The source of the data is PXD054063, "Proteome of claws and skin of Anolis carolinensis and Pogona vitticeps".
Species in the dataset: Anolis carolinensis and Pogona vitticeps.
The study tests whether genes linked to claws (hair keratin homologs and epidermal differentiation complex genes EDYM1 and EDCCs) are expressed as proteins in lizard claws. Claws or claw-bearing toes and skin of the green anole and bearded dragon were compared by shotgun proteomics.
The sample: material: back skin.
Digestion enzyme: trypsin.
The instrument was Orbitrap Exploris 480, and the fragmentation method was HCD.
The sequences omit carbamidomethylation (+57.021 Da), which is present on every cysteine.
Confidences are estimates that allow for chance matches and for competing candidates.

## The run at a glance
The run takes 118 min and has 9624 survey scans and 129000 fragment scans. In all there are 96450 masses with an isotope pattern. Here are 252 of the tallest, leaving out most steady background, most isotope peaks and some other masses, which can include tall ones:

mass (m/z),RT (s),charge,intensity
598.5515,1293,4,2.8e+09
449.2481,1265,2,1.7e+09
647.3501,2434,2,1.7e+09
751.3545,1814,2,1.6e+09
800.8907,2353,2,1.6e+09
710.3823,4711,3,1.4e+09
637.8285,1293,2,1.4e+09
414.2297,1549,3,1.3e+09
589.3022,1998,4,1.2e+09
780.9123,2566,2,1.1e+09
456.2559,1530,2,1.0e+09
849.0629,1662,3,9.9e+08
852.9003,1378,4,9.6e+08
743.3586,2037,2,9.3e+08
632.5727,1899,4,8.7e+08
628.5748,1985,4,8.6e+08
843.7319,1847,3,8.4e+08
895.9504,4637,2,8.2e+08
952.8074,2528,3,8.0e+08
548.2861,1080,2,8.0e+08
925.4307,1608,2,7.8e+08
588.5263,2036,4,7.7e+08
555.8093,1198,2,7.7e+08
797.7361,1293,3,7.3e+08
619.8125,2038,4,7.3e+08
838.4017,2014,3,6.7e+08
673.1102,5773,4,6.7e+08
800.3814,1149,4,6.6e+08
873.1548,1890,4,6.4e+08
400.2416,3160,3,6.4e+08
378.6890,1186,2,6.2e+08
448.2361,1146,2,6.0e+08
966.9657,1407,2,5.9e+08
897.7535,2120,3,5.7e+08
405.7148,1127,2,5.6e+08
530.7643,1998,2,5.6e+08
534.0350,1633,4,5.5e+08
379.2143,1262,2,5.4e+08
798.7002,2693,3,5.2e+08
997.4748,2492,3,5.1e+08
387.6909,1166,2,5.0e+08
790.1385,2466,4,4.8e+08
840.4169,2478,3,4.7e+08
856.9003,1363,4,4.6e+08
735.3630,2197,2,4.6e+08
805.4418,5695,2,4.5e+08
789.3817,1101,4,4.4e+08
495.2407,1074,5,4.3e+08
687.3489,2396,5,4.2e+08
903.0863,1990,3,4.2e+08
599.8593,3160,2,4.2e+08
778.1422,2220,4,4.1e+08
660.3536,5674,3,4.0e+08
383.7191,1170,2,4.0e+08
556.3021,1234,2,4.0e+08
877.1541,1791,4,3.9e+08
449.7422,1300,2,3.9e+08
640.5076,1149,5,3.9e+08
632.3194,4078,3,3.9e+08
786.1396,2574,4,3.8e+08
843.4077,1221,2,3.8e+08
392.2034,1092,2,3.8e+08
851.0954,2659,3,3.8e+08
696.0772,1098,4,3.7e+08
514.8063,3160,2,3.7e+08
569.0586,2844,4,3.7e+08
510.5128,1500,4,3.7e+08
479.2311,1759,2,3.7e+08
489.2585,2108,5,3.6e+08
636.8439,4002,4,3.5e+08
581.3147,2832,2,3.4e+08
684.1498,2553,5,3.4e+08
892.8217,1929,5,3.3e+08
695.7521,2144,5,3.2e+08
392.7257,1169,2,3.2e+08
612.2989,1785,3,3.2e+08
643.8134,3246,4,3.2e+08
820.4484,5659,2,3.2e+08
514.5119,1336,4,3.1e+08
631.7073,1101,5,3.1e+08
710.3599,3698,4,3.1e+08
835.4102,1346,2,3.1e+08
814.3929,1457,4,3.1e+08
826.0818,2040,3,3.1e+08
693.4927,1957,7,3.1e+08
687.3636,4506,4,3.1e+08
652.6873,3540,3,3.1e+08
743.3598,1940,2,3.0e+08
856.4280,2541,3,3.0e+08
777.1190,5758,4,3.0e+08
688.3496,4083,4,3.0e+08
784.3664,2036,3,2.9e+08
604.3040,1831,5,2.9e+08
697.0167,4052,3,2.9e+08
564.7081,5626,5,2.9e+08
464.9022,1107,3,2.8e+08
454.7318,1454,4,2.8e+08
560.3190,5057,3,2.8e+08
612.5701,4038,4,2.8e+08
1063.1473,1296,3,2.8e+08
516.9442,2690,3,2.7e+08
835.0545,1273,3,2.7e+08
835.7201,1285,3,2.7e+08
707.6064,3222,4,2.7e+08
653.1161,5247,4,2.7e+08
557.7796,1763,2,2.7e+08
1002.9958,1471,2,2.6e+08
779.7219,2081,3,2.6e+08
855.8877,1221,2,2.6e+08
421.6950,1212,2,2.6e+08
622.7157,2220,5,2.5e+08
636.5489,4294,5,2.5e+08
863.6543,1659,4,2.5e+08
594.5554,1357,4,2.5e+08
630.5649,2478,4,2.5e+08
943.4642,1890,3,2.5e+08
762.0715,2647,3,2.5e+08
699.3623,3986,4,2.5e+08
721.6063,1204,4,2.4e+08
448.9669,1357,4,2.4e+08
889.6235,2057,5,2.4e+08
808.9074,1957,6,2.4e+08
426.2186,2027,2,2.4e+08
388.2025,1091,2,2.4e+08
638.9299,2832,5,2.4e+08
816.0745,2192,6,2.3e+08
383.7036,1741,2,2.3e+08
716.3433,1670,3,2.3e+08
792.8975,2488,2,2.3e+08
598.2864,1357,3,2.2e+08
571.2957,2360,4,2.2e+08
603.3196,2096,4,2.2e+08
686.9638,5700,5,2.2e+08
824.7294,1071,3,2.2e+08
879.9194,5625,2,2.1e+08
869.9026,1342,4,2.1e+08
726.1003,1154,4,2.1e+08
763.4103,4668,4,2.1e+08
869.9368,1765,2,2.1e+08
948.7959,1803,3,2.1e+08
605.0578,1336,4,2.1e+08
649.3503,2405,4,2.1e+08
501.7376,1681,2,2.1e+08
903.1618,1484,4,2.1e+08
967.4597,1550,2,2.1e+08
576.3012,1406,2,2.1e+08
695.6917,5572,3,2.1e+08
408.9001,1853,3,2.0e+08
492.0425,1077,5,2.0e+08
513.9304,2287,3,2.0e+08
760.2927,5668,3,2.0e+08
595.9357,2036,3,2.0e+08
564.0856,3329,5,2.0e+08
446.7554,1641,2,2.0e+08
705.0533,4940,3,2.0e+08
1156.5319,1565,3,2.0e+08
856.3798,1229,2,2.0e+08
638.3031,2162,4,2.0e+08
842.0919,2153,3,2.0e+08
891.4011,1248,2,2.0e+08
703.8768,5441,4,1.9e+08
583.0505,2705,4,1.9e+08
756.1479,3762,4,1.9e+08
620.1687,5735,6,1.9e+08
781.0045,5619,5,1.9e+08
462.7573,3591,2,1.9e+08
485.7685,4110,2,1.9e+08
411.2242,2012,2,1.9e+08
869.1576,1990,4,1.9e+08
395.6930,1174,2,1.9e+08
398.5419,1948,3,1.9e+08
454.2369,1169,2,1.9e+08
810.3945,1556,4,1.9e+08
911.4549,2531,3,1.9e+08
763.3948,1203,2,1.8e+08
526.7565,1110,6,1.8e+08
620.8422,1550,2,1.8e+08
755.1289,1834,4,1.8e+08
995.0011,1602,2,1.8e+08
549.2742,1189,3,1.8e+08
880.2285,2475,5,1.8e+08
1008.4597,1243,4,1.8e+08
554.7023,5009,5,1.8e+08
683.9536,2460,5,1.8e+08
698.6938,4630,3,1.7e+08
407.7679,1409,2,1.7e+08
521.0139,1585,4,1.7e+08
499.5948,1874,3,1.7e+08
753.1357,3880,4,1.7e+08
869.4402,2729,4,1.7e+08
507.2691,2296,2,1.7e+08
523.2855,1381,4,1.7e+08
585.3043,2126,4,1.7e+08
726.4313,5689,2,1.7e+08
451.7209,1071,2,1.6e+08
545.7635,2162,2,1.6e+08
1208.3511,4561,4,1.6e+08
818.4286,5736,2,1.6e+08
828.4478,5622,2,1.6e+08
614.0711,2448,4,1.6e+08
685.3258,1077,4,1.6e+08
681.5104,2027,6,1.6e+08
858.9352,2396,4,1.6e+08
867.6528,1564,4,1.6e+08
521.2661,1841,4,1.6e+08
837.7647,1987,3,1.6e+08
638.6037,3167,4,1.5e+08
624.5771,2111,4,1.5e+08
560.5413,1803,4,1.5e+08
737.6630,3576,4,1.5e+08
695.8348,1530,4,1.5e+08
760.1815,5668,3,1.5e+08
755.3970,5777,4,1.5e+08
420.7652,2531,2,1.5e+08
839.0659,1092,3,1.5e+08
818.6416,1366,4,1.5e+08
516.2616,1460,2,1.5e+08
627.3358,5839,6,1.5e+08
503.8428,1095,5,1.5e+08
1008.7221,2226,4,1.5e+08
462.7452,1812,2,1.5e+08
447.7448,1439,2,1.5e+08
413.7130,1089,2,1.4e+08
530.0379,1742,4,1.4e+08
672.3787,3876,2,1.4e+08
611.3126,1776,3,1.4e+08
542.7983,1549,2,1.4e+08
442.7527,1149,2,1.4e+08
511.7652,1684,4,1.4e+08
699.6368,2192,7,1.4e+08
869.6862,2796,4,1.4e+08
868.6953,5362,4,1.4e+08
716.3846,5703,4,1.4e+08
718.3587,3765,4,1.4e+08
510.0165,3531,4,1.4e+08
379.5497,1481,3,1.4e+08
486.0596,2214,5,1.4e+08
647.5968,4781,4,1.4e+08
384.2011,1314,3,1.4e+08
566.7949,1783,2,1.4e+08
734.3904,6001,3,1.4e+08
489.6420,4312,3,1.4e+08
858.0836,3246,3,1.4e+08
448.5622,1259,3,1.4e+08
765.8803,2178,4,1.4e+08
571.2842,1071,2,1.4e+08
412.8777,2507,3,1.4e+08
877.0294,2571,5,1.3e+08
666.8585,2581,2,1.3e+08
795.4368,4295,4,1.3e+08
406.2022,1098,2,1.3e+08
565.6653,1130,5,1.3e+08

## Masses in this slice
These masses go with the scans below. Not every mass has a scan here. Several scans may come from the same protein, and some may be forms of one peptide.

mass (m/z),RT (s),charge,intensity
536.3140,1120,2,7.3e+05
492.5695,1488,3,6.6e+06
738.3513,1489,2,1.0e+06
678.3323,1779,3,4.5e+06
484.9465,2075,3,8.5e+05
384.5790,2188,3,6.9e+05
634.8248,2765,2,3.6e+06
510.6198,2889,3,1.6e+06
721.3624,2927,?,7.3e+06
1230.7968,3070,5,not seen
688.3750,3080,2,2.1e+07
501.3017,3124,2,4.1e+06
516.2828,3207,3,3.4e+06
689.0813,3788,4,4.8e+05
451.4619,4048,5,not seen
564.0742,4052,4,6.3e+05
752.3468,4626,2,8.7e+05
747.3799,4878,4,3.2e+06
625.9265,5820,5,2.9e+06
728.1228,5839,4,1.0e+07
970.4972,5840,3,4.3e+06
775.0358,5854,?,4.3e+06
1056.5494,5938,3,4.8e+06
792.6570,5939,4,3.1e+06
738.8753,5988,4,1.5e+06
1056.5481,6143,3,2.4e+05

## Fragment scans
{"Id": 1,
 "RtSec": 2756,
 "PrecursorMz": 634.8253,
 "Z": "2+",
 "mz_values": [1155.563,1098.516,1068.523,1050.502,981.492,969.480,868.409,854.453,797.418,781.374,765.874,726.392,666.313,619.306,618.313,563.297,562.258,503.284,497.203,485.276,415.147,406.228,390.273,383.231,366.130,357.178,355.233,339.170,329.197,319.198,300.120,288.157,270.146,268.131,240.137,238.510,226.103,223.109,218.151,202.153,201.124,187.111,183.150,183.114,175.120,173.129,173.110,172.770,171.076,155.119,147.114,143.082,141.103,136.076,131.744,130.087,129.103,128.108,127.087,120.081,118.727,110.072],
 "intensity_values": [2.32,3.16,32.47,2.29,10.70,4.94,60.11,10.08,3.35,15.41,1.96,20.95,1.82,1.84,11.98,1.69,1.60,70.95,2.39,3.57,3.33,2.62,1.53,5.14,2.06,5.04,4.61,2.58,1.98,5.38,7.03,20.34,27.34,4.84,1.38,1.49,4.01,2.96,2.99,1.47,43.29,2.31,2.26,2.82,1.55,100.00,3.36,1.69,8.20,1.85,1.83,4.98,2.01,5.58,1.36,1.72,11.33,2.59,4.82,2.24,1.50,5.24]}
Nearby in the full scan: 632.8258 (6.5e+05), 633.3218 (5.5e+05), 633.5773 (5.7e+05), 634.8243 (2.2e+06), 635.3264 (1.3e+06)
Call: SLSISYDPSTAK
Reliability: 0.99
Protein: Carbonic anhydrase (LOC110086873, A0A6J0UUZ8)
Peak identities: y1-H2O+ (129.103); y1-NH3+ (130.087); Y immonium (136.076); y1+ (147.114); a2+ (173.129); b2-H2O+ (183.114); b2+ (201.124); y2+ (218.151); b3-H2O+ (270.146); b3+ (288.157); internal DPS (300.120); y3+ (319.198); internal PSTA (357.178); internal SYD (366.130); b4-H2O+ (383.231); y4+ (406.228); y5-H2O+ (485.276); y5+ (503.284); y6+ (618.313); y7+ (781.374); y8+ (868.409); y9+ (981.492); y10+ (1068.523)

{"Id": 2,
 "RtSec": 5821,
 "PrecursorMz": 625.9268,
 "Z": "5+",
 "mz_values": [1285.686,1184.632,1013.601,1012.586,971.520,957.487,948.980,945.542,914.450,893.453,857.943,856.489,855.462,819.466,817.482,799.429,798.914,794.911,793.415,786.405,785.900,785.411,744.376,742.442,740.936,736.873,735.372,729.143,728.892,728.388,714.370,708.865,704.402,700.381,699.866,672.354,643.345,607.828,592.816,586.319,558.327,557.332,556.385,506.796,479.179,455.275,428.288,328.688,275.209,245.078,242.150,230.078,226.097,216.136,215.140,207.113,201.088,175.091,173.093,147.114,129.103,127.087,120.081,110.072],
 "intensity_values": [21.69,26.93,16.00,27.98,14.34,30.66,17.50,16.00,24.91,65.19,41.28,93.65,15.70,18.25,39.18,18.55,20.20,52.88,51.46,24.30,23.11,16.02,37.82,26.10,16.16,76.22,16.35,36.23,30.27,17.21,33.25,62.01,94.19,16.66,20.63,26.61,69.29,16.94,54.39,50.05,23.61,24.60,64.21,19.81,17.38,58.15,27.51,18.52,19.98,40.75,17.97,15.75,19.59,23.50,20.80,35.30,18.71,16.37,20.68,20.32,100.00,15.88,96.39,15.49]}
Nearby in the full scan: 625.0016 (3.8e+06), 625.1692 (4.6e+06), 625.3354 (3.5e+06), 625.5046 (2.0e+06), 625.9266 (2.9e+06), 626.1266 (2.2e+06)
Call: SKIVEFLQSFDEITAMTGDGVNDAPALKK as its M+1 isotope
Reliability: 0.99
Protein: Calcium-transporting ATPase (ATP2A1, A0ABM5GSL3)
Peak identities: F immonium (120.081); y1-H2O+ (129.103); y1+ (147.114); internal TA (173.093); internal IT (215.140); b2+ (216.136); internal ND (230.078); internal LQ (242.150); internal DE (245.078); y2+ (275.209); b4+ (428.288); internal SFDE (479.179); y10++ (506.796); y5+ (556.385); b5+ (557.332); y12++ (592.816); y13++ (643.345); y14-H2O++ (699.866); b6+ (704.402); y14++ (708.865); y15-H2O++ (735.372); y7+ (742.442); y15++ (744.376); y16-H2O++ (785.900); y16-H2O++ 13C (786.405); y16++ (794.911); b7+ (817.482); y8+ (856.489); b8+ (945.542); y10+ (1012.586); y12+ (1184.632); y13+ (1285.686)

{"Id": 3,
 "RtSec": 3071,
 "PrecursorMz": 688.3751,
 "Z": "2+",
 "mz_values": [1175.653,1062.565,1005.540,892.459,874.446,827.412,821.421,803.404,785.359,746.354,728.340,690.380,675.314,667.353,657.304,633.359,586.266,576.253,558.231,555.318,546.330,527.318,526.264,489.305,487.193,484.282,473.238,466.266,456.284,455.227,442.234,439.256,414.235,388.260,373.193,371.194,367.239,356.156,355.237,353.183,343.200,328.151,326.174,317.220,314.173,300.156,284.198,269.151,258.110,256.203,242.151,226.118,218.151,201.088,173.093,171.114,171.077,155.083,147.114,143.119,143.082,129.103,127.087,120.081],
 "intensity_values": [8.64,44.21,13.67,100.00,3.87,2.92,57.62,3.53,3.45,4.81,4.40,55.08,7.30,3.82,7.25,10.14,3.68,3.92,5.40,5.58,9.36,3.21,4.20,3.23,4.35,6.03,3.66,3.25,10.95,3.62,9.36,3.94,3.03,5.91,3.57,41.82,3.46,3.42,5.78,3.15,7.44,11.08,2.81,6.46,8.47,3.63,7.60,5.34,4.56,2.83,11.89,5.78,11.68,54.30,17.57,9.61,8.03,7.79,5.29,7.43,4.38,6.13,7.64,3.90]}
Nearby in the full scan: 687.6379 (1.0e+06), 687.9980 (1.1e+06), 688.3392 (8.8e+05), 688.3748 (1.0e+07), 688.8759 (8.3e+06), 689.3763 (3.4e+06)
Call: AEIGIAMGSGTAVAK
Reliability: 0.90
Protein: Calcium-transporting ATPase (ATP2A1, A0ABM5GSL3)
Peak identities: y1-H2O+ (129.103); internal IG-CO (143.119); y1+ (147.114); internal IG (171.114); a2+ (173.093); b2+ (201.088); y2+ (218.151); internal GIA (242.151); internal IGI (284.198); internal EIG (300.156); b3+ (314.173); y3+ (317.220); a4+ (343.200); b4-H2O+ (353.183); internal IGIA (355.237); b4+ (371.194); internal GIAM (373.193); y4+ (388.260); a5+ (456.284); b5-H2O+ (466.266); b5+ (484.282); y5+ (489.305); a6+ (527.318); y6+ (546.330); b6+ (555.318); y7+ (633.359); y8+ (690.380); y9-H2O+ (803.404); y9+ (821.421); y10-H2O+ (874.446); y10+ (892.459); y11+ (1005.540); y12+ (1062.565); y13+ (1175.653)

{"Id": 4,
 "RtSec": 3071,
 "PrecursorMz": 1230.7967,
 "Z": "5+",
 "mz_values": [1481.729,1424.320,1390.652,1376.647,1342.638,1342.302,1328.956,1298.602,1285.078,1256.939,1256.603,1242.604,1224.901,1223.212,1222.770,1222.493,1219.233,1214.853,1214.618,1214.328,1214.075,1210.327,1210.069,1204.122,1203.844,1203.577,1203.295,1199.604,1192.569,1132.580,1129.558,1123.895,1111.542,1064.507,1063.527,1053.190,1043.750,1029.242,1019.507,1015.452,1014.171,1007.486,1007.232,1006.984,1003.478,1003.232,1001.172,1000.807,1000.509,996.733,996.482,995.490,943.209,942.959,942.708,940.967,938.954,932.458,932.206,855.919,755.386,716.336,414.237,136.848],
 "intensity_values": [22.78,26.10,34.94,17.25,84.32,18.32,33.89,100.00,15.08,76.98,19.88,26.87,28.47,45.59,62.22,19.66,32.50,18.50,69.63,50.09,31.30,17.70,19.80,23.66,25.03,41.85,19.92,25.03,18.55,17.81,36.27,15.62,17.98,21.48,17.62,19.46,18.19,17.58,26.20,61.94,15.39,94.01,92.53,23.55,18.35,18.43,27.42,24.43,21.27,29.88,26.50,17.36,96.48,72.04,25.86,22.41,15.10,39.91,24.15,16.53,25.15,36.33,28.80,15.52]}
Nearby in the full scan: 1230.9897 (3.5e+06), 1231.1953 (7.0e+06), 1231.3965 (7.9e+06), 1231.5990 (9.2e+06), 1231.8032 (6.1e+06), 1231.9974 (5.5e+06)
Call: no confident match

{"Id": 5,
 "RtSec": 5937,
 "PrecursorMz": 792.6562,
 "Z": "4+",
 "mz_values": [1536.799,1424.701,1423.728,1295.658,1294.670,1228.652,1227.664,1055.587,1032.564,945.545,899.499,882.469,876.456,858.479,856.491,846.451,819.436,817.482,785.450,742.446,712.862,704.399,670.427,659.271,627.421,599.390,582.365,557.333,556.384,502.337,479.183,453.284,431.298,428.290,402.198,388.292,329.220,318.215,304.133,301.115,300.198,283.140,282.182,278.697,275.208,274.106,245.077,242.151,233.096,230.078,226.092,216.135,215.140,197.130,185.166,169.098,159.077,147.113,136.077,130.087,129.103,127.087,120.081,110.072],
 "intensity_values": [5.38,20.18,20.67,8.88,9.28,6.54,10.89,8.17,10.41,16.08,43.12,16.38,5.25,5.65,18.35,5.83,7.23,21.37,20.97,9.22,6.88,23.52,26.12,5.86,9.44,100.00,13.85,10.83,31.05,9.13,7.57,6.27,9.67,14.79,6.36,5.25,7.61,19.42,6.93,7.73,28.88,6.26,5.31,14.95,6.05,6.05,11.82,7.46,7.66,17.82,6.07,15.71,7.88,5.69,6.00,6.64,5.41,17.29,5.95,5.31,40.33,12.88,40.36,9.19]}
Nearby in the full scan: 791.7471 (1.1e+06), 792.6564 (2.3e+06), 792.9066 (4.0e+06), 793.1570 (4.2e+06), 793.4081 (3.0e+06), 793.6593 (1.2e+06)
Call: SKIVEFLQSFDEITAMTGDGVNDAPALK[Carbamyl]K
Reliability: 0.90
Protein: Calcium-transporting ATPase (ATP2A1, A0ABM5GSL3)
Peak identities: F immonium (120.081); y1-H2O+ (129.103); y1-NH3+ (130.087); y1+ (147.113); internal TG (159.077); internal AP (169.098); internal IT-H2O (197.130); internal IT (215.140); b2+ (216.135); internal ND (230.078); internal MT (233.096); internal LQ (242.151); internal DE (245.077); internal TGD (274.106); internal PAL (282.182); y5++ (300.198); internal NDA (301.115); internal TAM (304.133); y2+ (318.215); b3+ (329.220); b4+ (428.290); y3+ (431.298); internal PALK[Carbamyl] (453.284); y4+ (502.337); b5+ (557.333); y5-NH3+ (582.365); y5+ (599.390); y6+ (670.427); b6+ (704.399); y7+ (785.450); b7+ (817.482); b14++ (819.436); y8-NH3+ (882.469); y8+ (899.499); b8+ (945.545); y10+ (1055.587); b11+ (1294.670); b12+ (1423.728); b13+ (1536.799)

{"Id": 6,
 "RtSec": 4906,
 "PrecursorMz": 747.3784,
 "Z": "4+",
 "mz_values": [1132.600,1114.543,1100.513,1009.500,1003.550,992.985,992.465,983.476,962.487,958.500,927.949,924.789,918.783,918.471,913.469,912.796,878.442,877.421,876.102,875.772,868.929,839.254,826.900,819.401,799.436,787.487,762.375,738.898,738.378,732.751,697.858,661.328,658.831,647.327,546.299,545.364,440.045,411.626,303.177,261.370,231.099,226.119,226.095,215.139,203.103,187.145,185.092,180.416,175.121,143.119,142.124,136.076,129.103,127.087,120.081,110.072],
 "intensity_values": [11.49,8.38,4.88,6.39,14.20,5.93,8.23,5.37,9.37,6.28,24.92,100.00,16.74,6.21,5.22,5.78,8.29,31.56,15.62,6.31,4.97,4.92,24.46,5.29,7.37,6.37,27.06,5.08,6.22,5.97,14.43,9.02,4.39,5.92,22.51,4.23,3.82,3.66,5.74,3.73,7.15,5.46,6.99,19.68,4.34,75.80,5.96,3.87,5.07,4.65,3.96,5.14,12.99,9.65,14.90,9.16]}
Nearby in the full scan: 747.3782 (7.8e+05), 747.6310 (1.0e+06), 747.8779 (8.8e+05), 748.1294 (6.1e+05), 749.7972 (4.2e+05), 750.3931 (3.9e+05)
Call: TLFVRGLSEETTEETLRESFDGSVGAR
Reliability: 0.99
Protein: Nucleolin (NCL, A0A6J0V1U9)
Peak identities: F immonium (120.081); y1+ (175.121); internal TT-H2O (185.092); a2+ (187.145); internal TT (203.103); b2+ (215.139); internal ET (231.099); y3+ (303.177); y6+ (546.299); y12++ (647.327); y7+ (661.328); y13++ (697.858); y14++ (762.375); b7+ (787.487); y15++ (826.900); y24+++ (875.772); y24+++ 13C (876.102); y16++ (877.421); y25+++ (924.789); y17++ (927.949); y26+++ (962.487); y18-H2O++ (983.476); y18++ (992.465); b9+ (1003.550); y20++ (1100.513); b10+ (1132.600)

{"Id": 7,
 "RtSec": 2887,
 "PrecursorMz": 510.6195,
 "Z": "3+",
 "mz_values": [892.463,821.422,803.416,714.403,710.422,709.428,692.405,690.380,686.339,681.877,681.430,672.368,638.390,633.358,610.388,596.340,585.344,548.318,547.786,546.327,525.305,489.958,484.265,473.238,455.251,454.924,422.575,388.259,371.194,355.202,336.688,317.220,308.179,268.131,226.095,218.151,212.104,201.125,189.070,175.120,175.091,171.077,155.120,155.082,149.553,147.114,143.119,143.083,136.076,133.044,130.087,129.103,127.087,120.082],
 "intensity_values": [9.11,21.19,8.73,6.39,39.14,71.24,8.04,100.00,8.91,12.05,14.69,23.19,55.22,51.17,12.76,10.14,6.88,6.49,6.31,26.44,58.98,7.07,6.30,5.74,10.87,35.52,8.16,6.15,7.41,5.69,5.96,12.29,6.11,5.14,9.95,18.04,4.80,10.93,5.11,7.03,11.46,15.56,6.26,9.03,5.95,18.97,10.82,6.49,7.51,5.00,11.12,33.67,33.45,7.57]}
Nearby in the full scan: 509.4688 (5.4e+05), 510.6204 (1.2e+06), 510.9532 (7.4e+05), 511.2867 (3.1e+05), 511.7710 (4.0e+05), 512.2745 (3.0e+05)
Compared with scan 3, this peptide measures about 154.10 Da heavier. Recurring here: that scan's y2+, y3+, y4+, y6+, y7+, y8+, y9+ and y10+. Shifted by that mass: that scan's b4+ to 525.305 (b5+ here), b5+ to 638.390 (b6+ here), b6+ to 709.428 (b7+ here).
Call: [Delta:H(2)C(2)]-KAEIGIAMGSGTAVAK
Reliability: 0.85
Protein: Calcium-transporting ATPase (ATP2A1, A0ABM5GSL3)
Peak identities: y1-H2O+ (129.103); y1-NH3+ (130.087); y1+ (147.114); b1+ (155.120); internal MG (189.070); y2-NH3+ (201.125); y2+ (218.151); y7-H2O++ (308.179); y3+ (317.220); y8-H2O++ (336.688); b3+ (355.202); internal AEIG (371.194); y4+ (388.259); b5+ (525.305); y6+ (546.327); y7+ (633.358); b6+ (638.390); y8-H2O+ (672.368); a7+ (681.430); y8+ (690.380); b7-NH3+ (692.405); b7+ (709.428); y9-H2O+ (803.416); y9+ (821.422); y10+ (892.463)

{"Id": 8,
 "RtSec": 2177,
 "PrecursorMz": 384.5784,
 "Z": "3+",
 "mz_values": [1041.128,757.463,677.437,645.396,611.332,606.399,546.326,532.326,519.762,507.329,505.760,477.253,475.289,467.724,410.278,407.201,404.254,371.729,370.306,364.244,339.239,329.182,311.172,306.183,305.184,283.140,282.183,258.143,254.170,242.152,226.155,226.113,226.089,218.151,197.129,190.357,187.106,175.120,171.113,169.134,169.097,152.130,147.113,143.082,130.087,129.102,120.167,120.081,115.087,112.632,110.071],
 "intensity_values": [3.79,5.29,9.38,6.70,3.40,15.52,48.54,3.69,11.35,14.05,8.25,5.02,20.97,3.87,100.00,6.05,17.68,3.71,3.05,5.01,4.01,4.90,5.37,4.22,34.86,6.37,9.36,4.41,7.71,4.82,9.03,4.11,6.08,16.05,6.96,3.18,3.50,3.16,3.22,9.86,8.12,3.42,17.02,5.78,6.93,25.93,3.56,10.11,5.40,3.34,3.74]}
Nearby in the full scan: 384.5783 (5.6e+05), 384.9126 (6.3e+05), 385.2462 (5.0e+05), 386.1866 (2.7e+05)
Call: KPAIPVAAVSAK
Reliability: 0.99
Protein: Nucleolin (NCL, A0A6J0V1U9)
Peak identities: internal AA-CO (115.087); y1-H2O+ (129.102); y1-NH3+ (130.087); internal AA (143.082); y1+ (147.113); internal PA (169.097); internal VA (171.113); b4-NH3++ (197.129); y2+ (218.151); b2+ (226.155); internal VAA (242.152); b5++ (254.170); internal AVS (258.143); internal PAI (282.183); y3+ (305.184); internal AAVS (329.182); y8++ (371.729); y4+ (404.254); b4+ (410.278); y5+ (475.289); b5+ (507.329); y6+ (546.326); b6+ (606.399); y7+ (645.396); b7+ (677.437)

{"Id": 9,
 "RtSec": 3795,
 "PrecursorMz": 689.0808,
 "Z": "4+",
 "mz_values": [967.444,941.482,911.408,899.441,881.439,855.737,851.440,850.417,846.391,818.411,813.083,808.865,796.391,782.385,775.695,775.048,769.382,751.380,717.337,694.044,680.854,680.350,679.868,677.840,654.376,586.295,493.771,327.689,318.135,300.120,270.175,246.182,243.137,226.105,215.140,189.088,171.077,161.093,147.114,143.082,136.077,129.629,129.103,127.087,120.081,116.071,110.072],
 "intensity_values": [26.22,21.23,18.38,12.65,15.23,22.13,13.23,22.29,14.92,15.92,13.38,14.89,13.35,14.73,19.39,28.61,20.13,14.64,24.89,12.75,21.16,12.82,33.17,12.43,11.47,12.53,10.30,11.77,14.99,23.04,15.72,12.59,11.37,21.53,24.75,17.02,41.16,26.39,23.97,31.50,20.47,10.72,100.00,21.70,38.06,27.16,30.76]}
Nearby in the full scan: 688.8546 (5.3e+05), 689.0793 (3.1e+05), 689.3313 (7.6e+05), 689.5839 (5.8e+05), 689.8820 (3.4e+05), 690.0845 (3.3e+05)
Call: STEINFKLEEEFDETTADDRHVK
Reliability: 0.99
Protein: Fatty acid-binding protein, heart (FABP3, A0A6J0VBM2)
Peak identities: H immonium (110.072); F immonium (120.081); y1-H2O+ (129.103); y1+ (147.114); a2+ (161.093); b2-H2O+ (171.077); b2+ (189.088); internal EI-CO (215.140); internal EI (243.137); y2+ (246.182); y4++ (270.175); b3-H2O+ (300.120); b3+ (318.135); y5++ (327.689); y10++ (586.295); y5+ (654.376); y12++ (717.337); y6-H2O+ (751.380); y6+ (769.382); y19+++ (775.048); y14++ (846.391); y21+++ (855.737); y8+ (941.482); y16++ (967.444)

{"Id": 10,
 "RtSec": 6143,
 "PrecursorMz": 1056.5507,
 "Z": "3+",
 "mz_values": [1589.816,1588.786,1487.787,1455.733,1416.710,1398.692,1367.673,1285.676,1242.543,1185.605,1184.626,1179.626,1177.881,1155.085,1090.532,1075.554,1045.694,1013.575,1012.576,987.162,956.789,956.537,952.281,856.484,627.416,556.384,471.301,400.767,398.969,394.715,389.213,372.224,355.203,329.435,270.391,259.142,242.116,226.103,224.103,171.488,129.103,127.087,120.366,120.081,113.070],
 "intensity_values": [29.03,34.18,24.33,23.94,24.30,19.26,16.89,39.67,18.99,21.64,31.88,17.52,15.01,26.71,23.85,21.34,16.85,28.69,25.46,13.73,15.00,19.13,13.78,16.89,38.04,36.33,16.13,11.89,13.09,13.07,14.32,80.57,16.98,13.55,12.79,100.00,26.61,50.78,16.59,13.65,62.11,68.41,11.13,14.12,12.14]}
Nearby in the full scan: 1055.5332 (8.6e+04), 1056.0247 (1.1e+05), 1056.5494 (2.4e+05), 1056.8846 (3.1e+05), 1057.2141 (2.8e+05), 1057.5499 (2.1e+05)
Call: SK[Carbamyl]IVEFLQSFDEITAMTGDGVNDAPALKK
Reliability: 0.40
Protein: Calcium-transporting ATPase (ATP2A1, A0ABM5GSL3), if the peptide is right
Peak identities: F immonium (120.081); y1-H2O+ (129.103); b2-NH3+ (242.116); b2+ (259.142); b3-NH3+ (355.203); b3+ (372.224); b4+ (471.301); y5+ (556.384); y6+ (627.416); y8+ (856.484); y10+ (1012.576); y10+ 13C (1013.575); y21++ (1090.532); y12+ (1184.626); y13+ (1285.676); y26++ (1398.692); y14+ (1416.710); y16+ (1588.786)

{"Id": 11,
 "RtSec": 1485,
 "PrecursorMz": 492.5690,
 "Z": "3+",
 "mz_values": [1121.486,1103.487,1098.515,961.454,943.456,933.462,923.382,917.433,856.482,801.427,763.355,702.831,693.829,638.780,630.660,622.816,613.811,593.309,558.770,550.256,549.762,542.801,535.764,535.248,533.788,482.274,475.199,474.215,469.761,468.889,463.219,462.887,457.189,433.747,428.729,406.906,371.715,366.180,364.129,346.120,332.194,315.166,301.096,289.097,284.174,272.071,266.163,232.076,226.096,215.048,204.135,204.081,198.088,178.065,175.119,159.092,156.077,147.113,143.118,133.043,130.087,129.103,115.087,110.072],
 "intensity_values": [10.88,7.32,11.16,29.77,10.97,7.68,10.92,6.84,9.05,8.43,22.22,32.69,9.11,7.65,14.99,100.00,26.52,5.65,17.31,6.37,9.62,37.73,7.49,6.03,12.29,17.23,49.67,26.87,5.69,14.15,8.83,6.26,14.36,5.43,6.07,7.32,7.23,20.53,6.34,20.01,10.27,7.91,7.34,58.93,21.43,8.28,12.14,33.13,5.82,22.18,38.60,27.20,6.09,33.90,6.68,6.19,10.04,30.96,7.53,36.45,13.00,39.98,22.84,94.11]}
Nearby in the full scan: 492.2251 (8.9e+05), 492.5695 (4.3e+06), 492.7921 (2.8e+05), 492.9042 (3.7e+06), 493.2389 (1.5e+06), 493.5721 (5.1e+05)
Call: ACCFARVEPTHK
Reliability: 0.99
Protein: Calcium-transporting ATPase (ATP2A1, A0ABM5GSL3)
Peak identities: H immonium (110.072); y1-H2O+ (129.103); y1-NH3+ (130.087); C(cam) immonium (133.043); y1+ (147.113); a2+ (204.081); b2+ (232.076); y2-H2O+ (266.163); y2+ (284.174); y7++ (433.747); y11+++ (468.889); y4+ (482.274); internal CFAR (535.248); y9++ (542.801); y5-H2O+ (593.309); y10-H2O++ (613.811); y10++ (622.816); y11-H2O++ (693.829); y11++ (702.831)

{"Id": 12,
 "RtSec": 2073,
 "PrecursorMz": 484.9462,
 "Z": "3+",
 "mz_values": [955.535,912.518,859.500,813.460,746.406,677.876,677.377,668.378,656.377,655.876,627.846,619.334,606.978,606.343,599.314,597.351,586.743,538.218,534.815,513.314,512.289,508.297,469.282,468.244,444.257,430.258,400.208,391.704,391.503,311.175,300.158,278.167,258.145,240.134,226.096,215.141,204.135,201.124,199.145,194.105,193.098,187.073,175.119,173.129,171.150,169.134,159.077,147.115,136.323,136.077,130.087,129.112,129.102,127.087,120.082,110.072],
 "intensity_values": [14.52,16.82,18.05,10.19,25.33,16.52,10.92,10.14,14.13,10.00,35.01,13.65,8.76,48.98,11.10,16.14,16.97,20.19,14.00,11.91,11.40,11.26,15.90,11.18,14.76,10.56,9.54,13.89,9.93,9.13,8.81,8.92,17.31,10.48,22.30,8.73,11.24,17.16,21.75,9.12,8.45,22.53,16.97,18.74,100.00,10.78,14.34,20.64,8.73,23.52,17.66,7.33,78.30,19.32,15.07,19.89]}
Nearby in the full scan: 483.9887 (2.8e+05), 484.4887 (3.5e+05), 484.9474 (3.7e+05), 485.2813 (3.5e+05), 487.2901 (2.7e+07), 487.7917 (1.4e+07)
Call: VVDALDSIK[Carbamyl]HKGK
Reliability: 0.40
Competing matches: VVDALDSIKHK[Carbamyl]GK 0.40
Protein: Carbonic anhydrase (LOC110086873, A0A6J0UUZ8), if the peptide is right
Peak identities for the leading candidate: H immonium (110.072); y1-H2O+ (129.102); y1-NH3+ (130.087); y1+ (147.115); a2+ (171.150); b2+ (199.145); y2+ (204.135); internal DAL (300.158); y4+ (469.282); y9++ (534.815); y11-NH3++ (619.334); y11++ (627.846); y12-H2O++ (668.378); y12++ (677.377); y12++ 13C (677.876); y8+ (955.535)

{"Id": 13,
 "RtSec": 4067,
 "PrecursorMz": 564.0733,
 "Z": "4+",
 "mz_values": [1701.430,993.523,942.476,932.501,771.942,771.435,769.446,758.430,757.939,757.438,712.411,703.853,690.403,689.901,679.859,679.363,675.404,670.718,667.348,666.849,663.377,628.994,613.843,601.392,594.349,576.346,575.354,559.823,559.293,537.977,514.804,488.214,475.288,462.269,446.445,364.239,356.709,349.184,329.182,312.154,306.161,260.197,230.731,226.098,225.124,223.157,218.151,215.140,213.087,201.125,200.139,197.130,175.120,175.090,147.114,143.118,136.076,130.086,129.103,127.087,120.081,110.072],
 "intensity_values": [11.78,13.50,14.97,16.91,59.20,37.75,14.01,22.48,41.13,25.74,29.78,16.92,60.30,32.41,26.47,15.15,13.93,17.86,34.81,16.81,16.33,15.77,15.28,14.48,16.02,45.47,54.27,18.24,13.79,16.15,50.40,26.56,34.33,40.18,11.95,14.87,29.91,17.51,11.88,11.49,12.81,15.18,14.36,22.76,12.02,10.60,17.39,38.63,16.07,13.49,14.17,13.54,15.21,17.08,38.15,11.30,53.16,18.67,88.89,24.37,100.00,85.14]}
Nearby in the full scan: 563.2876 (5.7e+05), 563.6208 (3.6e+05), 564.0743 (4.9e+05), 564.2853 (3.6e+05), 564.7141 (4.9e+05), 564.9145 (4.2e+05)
Call: RVQRFVLEPPVGYHLISSR
Reliability: 0.90
Protein: Myozenin-3 (MYOZ3, A0A6J0UYA4)
Peak identities: H immonium (110.072); F immonium (120.081); Y immonium (136.076); y1+ (175.120); y3+ (349.184); y6++ (356.709); y4+ (462.269); b8++ (514.804); y5+ (575.354); b12++ (689.901); y6+ (712.411); b6-NH3+ (769.446); b13++ (771.435); b13++ 13C (771.942); y8+ (932.501)

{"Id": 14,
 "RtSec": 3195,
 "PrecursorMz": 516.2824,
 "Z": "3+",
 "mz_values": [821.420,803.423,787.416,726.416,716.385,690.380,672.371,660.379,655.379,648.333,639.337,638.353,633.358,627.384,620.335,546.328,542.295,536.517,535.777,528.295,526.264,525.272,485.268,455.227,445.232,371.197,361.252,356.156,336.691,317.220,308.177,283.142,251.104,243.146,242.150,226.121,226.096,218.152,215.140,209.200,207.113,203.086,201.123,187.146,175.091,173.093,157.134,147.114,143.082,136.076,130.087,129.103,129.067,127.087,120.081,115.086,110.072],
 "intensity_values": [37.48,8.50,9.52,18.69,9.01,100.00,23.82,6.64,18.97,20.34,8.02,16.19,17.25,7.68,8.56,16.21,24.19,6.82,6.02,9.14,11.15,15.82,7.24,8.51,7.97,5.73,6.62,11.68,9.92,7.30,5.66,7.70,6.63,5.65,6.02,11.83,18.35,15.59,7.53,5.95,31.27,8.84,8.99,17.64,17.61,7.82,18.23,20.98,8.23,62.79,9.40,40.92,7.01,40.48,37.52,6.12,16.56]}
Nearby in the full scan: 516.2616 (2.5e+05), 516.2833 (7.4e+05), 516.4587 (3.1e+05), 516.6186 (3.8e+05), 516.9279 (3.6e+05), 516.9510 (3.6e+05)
Against scan 7, the neutral mass is about 16.99 Da heavier. Shared peaks include scan 7's y1+, y2+, y3+, y6+, y7+, y8+ and y9+. Shifted by that mass: scan 7's b5+ to 542.295, b6+ to 655.379, b7+ to 726.416.
Call: K[Carbamyl]AEIGIAMGSGTAVAK
Reliability: 0.60
Competing matches: [Carbamyl]-KAEIGIAMGSGTAVAK 0.30
Protein: Calcium-transporting ATPase (ATP2A1, A0ABM5GSL3)
Peak identities for the leading candidate: y1-H2O+ (129.103); y1-NH3+ (130.087); y1+ (147.114); internal TA (173.093); internal AM-CO (175.091); y2-NH3+ (201.123); internal AM (203.086); y2+ (218.152); b2-NH3+ (226.121); internal GIA (242.150); b2+ (243.146); y7-H2O++ (308.177); y3+ (317.220); y8-H2O++ (336.691); internal AEIG (371.197); b4+ (485.268); b5-NH3+ (525.272); b5+ (542.295); y6+ (546.328); a6+ (627.384); y7+ (633.358); b6-NH3+ (638.353); b6+ (655.379); y8-H2O+ (672.371); y8+ (690.380); b7+ (726.416); y9+ (821.420)

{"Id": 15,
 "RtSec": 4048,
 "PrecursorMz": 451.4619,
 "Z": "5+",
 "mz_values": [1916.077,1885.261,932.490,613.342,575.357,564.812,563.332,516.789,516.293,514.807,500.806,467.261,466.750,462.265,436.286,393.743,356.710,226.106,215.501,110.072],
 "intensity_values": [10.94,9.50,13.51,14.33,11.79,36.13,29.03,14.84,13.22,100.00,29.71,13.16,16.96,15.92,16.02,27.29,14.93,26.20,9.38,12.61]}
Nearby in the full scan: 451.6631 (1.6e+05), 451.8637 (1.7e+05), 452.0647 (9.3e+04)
Same neutral mass as scan 13, in a different charge state and at about the same time. Recurring here: that scan's b8++, y4+, y5+, y6++ and y8+.
Call: RVQRFVLEPPVGYHLISSR
Reliability: 0.90
Protein: Myozenin-3 (MYOZ3, A0A6J0UYA4)
Peak identities: H immonium (110.072); y6++ (356.710); b6++ (393.743); y4+ (462.265); y8++ (466.750); b8++ (514.807); y9++ (516.293); b9++ (563.332); y10++ (564.812); y5+ (575.357); y11++ (613.342); y8+ (932.490)

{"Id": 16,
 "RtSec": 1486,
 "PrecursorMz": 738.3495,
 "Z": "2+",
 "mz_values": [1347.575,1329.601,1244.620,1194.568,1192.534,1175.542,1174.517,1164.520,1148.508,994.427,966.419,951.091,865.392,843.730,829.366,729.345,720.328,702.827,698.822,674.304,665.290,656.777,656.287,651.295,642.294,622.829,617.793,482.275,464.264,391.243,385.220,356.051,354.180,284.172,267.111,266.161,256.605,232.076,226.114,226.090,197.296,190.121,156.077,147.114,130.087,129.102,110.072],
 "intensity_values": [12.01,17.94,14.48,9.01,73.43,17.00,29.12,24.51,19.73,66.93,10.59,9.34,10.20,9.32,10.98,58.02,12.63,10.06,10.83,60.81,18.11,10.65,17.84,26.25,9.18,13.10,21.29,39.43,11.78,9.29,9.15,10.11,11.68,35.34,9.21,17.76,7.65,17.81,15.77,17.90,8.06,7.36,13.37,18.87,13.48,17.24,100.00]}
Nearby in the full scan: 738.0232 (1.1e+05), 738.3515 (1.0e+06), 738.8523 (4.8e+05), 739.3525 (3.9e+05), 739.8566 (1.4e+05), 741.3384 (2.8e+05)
Same neutral mass as scan 11, in a different charge state and at about the same time. Recurring here: scan 11's b2+, y1+, y2+, y4+ and y11++.
Call: ACCFARVEPTHK
Reliability: 0.99
Protein: Calcium-transporting ATPase (ATP2A1, A0ABM5GSL3)
Peak identities: H immonium (110.072); y1-H2O+ (129.102); y1-NH3+ (130.087); y1+ (147.114); b2+ (232.076); y2-H2O+ (266.161); y2+ (284.172); y3+ (385.220); y4-H2O+ (464.264); y4+ (482.275); b11-H2O++ (656.287); b11-NH3++ (656.777); b11++ (665.290); y11++ (702.827); precursor-H2O++ (729.345); b7+ (865.392); b8+ (994.427); b10-H2O+ (1174.517); b10+ (1192.534); y10+ (1244.620); b11+ (1329.601)

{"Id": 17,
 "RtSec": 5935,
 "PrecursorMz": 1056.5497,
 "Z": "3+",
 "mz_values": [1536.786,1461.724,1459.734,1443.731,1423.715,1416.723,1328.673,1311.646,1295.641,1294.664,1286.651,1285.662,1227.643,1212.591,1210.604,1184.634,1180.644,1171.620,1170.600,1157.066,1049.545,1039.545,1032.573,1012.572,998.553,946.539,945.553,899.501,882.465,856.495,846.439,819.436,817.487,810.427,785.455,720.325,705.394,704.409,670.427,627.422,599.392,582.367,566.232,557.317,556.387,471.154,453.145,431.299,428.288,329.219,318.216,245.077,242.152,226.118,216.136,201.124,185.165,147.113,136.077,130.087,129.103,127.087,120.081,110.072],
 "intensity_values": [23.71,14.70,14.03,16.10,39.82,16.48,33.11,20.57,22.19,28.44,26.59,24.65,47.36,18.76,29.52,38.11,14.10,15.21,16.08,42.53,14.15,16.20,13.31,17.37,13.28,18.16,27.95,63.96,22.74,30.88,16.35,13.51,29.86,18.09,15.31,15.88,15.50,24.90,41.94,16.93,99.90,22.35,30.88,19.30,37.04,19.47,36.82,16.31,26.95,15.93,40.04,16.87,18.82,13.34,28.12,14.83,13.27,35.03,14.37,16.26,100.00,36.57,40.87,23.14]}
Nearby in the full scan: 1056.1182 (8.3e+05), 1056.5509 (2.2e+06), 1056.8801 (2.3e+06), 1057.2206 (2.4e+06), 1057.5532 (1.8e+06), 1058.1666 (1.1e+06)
Same neutral mass as scan 5, in a different charge state and at about the same time. Shared peaks include scan 5's b14++, y1+, y2+, y3+, y5+, y6+, y7+ and y8+.
Call: SKIVEFLQSFDEITAMTGDGVNDAPALK[Carbamyl]K
Reliability: 0.90
Protein: Calcium-transporting ATPase (ATP2A1, A0ABM5GSL3)
Peak identities: F immonium (120.081); y1-H2O+ (129.103); y1-NH3+ (130.087); y1+ (147.113); b2+ (216.136); internal LQ (242.152); internal DE (245.077); y2+ (318.216); b3+ (329.219); b4+ (428.288); y3+ (431.299); y5-NH3+ (582.367); y5+ (599.392); y6+ (670.427); b6+ (704.409); y7+ (785.455); b14-H2O++ (810.427); b7+ (817.487); b14++ (819.436); b15-NH3++ (846.439); y8-NH3+ (882.465); y8+ (899.501); b8+ (945.553); y9+ (998.553); b9+ (1032.573); y11+ (1170.600); y12-NH3+ (1210.604); y12+ (1227.643); b11+ (1294.664); y13-NH3+ (1311.646); y13+ (1328.673); b12+ (1423.715); y14+ (1459.734); b13+ (1536.786)

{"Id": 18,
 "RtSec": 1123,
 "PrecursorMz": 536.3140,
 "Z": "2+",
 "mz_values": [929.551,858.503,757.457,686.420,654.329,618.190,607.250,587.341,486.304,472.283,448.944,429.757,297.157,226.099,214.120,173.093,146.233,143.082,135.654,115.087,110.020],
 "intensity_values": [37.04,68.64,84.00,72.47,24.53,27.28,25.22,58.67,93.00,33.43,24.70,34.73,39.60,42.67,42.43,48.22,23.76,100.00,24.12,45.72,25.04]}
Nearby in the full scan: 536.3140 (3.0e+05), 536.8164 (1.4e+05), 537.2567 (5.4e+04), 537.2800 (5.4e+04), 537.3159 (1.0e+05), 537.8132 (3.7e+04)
Call: AAATAVTPNKK
Reliability: 0.99
Protein: Nucleolin (NCL, A0A6J0V1U9)
Peak identities: a2+ (115.087); b2+ (143.082); internal AT (173.093); b3+ (214.120); b4-H2O+ (297.157); y8++ (429.757); y4+ (486.304); y6+ (686.420); y7+ (757.457); y8+ (858.503); y9+ (929.551)

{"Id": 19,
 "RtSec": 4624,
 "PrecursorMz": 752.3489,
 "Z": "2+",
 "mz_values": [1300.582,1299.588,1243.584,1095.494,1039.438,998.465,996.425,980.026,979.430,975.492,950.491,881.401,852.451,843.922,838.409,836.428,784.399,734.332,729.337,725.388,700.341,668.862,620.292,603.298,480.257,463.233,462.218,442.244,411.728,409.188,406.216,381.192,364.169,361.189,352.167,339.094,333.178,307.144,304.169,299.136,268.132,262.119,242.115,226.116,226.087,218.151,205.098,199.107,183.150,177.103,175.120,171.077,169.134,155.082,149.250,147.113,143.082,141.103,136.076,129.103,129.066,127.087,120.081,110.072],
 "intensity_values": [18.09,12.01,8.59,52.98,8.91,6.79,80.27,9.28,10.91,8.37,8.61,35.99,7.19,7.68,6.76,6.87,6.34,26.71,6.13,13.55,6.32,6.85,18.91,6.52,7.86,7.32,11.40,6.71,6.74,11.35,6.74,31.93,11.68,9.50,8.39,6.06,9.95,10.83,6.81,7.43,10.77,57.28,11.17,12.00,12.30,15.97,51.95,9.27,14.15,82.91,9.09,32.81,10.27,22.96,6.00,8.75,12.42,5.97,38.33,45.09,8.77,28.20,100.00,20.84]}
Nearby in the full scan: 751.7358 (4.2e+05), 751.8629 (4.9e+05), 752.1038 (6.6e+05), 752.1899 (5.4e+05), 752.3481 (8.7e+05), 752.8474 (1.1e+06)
Call: GFGFVDFNSAEDAK
Reliability: 0.99
Protein: Nucleolin (NCL, A0A6J0V1U9)
Peak identities: F immonium (120.081); y1-H2O+ (129.103); y1+ (147.113); a2+ (177.103); b2+ (205.098); y2+ (218.151); b3+ (262.119); y3+ (333.178); internal FGF (352.167); a4+ (381.192); b4+ (409.188); y4+ (462.218); y6+ (620.292); y7+ (734.332); y8+ (881.401); y9+ (996.425); y10+ (1095.494); y12+ (1299.588); y12+ 13C (1300.582)

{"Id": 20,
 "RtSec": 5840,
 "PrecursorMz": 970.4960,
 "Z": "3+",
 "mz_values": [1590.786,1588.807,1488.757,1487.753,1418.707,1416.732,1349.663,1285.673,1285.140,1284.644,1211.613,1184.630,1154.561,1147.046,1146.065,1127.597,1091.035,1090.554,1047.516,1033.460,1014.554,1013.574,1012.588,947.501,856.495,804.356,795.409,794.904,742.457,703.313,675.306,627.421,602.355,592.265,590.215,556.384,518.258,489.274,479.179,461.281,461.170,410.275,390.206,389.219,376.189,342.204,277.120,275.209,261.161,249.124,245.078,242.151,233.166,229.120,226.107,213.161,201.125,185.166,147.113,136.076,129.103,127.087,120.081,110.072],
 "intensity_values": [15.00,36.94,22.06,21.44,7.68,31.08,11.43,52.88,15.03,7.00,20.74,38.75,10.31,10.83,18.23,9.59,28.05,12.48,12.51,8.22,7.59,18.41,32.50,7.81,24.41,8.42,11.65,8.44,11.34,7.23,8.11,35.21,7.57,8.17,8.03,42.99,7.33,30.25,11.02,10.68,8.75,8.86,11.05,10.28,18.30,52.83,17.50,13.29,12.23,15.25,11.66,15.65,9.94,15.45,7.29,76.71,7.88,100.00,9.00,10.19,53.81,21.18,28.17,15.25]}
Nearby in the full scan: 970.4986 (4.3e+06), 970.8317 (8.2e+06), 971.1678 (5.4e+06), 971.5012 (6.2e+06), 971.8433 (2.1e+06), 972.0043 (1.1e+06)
Call: IVEFLQSFDEITAMTGDGVNDAPALKK
Reliability: 0.99
Protein: Calcium-transporting ATPase (ATP2A1, A0ABM5GSL3)
Peak identities: F immonium (120.081); y1-H2O+ (129.103); y1+ (147.113); a2+ (185.166); internal VE-CO (201.125); b2+ (213.161); internal VE (229.120); internal FL-CO (233.166); internal LQ (242.151); internal DE (245.078); internal EF-CO (249.124); internal FL (261.161); y2+ (275.209); internal EF (277.120); b3+ (342.204); internal VEF (376.189); internal FLQ (389.219); internal EFL (390.206); internal PALK (410.275); a4+ (461.281); internal SFDE (479.179); b4+ (489.274); y5+ (556.384); b5+ (602.355); y6+ (627.421); y7+ (742.457); y16++ (794.904); y16++ 13C (795.409); y8+ (856.495); b8-NH3+ (947.501); y10+ (1012.588); y11+ (1127.597); y22-NH3++ (1146.065); y22++ (1154.561); y12+ (1184.630); y24++ (1284.644); y24++ 13C (1285.140); y13+ (1285.673); y14+ (1416.732); y15+ (1487.753); y15+ 13C (1488.757); y16+ (1588.807)

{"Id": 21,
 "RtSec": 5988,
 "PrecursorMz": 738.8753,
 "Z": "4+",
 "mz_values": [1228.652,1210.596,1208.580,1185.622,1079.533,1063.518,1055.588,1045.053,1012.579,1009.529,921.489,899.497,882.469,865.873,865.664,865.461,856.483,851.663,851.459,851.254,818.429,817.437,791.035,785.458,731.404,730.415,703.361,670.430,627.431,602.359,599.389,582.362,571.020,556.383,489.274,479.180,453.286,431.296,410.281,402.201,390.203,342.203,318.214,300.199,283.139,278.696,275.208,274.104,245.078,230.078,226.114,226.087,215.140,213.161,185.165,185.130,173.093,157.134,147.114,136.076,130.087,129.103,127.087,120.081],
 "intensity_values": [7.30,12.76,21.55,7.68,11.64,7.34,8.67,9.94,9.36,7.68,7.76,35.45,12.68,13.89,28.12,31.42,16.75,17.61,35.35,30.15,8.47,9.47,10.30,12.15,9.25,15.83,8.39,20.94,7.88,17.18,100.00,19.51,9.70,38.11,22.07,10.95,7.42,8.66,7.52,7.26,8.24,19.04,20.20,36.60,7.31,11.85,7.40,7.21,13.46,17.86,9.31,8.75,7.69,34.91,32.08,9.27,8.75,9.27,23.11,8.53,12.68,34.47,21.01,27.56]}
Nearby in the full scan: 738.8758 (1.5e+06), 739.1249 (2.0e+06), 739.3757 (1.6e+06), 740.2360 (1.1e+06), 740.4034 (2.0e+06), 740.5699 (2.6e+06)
Relative to scan 20, the neutral mass is about 43.01 Da heavier. Shared peaks include scan 20's b2+, b3+, b4+, b5+ and y1+. Shifted by that mass: scan 20's y2+ to 318.214, y5+ to 599.389, y6+ to 670.430, y7+ to 785.458, y8+ to 899.497.
Call: IVEFLQSFDEITAMTGDGVNDAPALK[Carbamyl]K
Reliability: 0.90
Protein: Calcium-transporting ATPase (ATP2A1, A0ABM5GSL3)
Peak identities: F immonium (120.081); y1-H2O+ (129.103); y1-NH3+ (130.087); y1+ (147.114); internal AL-CO (157.134); internal TA (173.093); internal AL (185.130); a2+ (185.165); b2+ (213.161); internal IT (215.140); internal ND (230.078); internal DE (245.078); internal TGD (274.104); y5++ (300.199); y2+ (318.214); b3+ (342.203); internal EFL (390.203); y3+ (431.296); internal PALK[Carbamyl] (453.286); internal SFDE (479.180); b4+ (489.274); y5-NH3+ (582.362); y5+ (599.389); b5+ (602.359); y6+ (670.430); b6+ (730.415); y7+ (785.458); b7+ (817.437); y8-NH3+ (882.469); y8+ (899.497); y10+ (1055.588); b9+ (1079.533); b10+ (1208.580); y12-NH3+ (1210.596)

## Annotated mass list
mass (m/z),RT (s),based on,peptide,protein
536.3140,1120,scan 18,AAATAVTPNKK,NCL
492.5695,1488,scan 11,ACCFARVEPTHK,ATP2A1
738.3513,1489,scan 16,ACCFARVEPTHK,ATP2A1
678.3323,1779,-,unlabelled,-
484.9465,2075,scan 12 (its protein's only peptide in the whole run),VVDALDSIK[Carbamyl]HKGK (only a guess),"Carbonic anhydrase (A0A6J0UUZ8), if the peptide is right (rests on one peptide)"
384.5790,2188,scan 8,KPAIPVAAVSAK,NCL
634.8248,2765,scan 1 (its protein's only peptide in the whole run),SLSISYDPSTAK,Carbonic anhydrase (A0A6J0UUZ8) (rests on one peptide)
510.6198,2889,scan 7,[Delta:H(2)C(2)]-KAEIGIAMGSGTAVAK,ATP2A1
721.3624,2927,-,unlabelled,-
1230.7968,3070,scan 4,unlabelled,-
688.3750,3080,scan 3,AEIGIAMGSGTAVAK,ATP2A1
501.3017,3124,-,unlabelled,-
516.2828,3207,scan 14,K[Carbamyl]AEIGIAMGSGTAVAK (site uncertain),ATP2A1
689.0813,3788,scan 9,STEINFKLEEEFDETTADDRHVK,FABP3
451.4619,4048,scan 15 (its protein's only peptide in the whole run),RVQRFVLEPPVGYHLISSR,MYOZ3 (rests on one peptide)
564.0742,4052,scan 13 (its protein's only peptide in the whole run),RVQRFVLEPPVGYHLISSR,MYOZ3 (rests on one peptide)
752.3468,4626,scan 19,GFGFVDFNSAEDAK,NCL
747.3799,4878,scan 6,TLFVRGLSEETTEETLRESFDGSVGAR,NCL
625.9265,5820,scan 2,SKIVEFLQSFDEITAMTGDGVNDAPALKK as its M+1 isotope,ATP2A1
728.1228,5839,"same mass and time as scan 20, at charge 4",IVEFLQSFDEITAMTGDGVNDAPALKK,ATP2A1
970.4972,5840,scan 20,IVEFLQSFDEITAMTGDGVNDAPALKK,ATP2A1
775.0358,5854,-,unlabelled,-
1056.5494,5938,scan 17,SKIVEFLQSFDEITAMTGDGVNDAPALK[Carbamyl]K,ATP2A1
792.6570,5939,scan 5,SKIVEFLQSFDEITAMTGDGVNDAPALK[Carbamyl]K,ATP2A1
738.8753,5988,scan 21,IVEFLQSFDEITAMTGDGVNDAPALK[Carbamyl]K,ATP2A1
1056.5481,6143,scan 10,SK[Carbamyl]IVEFLQSFDEITAMTGDGVNDAPALKK (only a guess),"ATP2A1, if the peptide is right"

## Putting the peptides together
- Scans 2, 3, 5, 7, 11, 14, 16, 17, 20 and 21: 5 peptides of Calcium-transporting ATPase (ATP2A1, A0ABM5GSL3). These scans cover residues 673-728 of its 1002 residues. Scan 10 may belong here too.
- Scans 6, 8, 18 and 19: 4 peptides of Nucleolin (NCL, A0A6J0V1U9). These scans cover residues 57-67, 153-164, 557-583 and 595-608 of its 695 residues.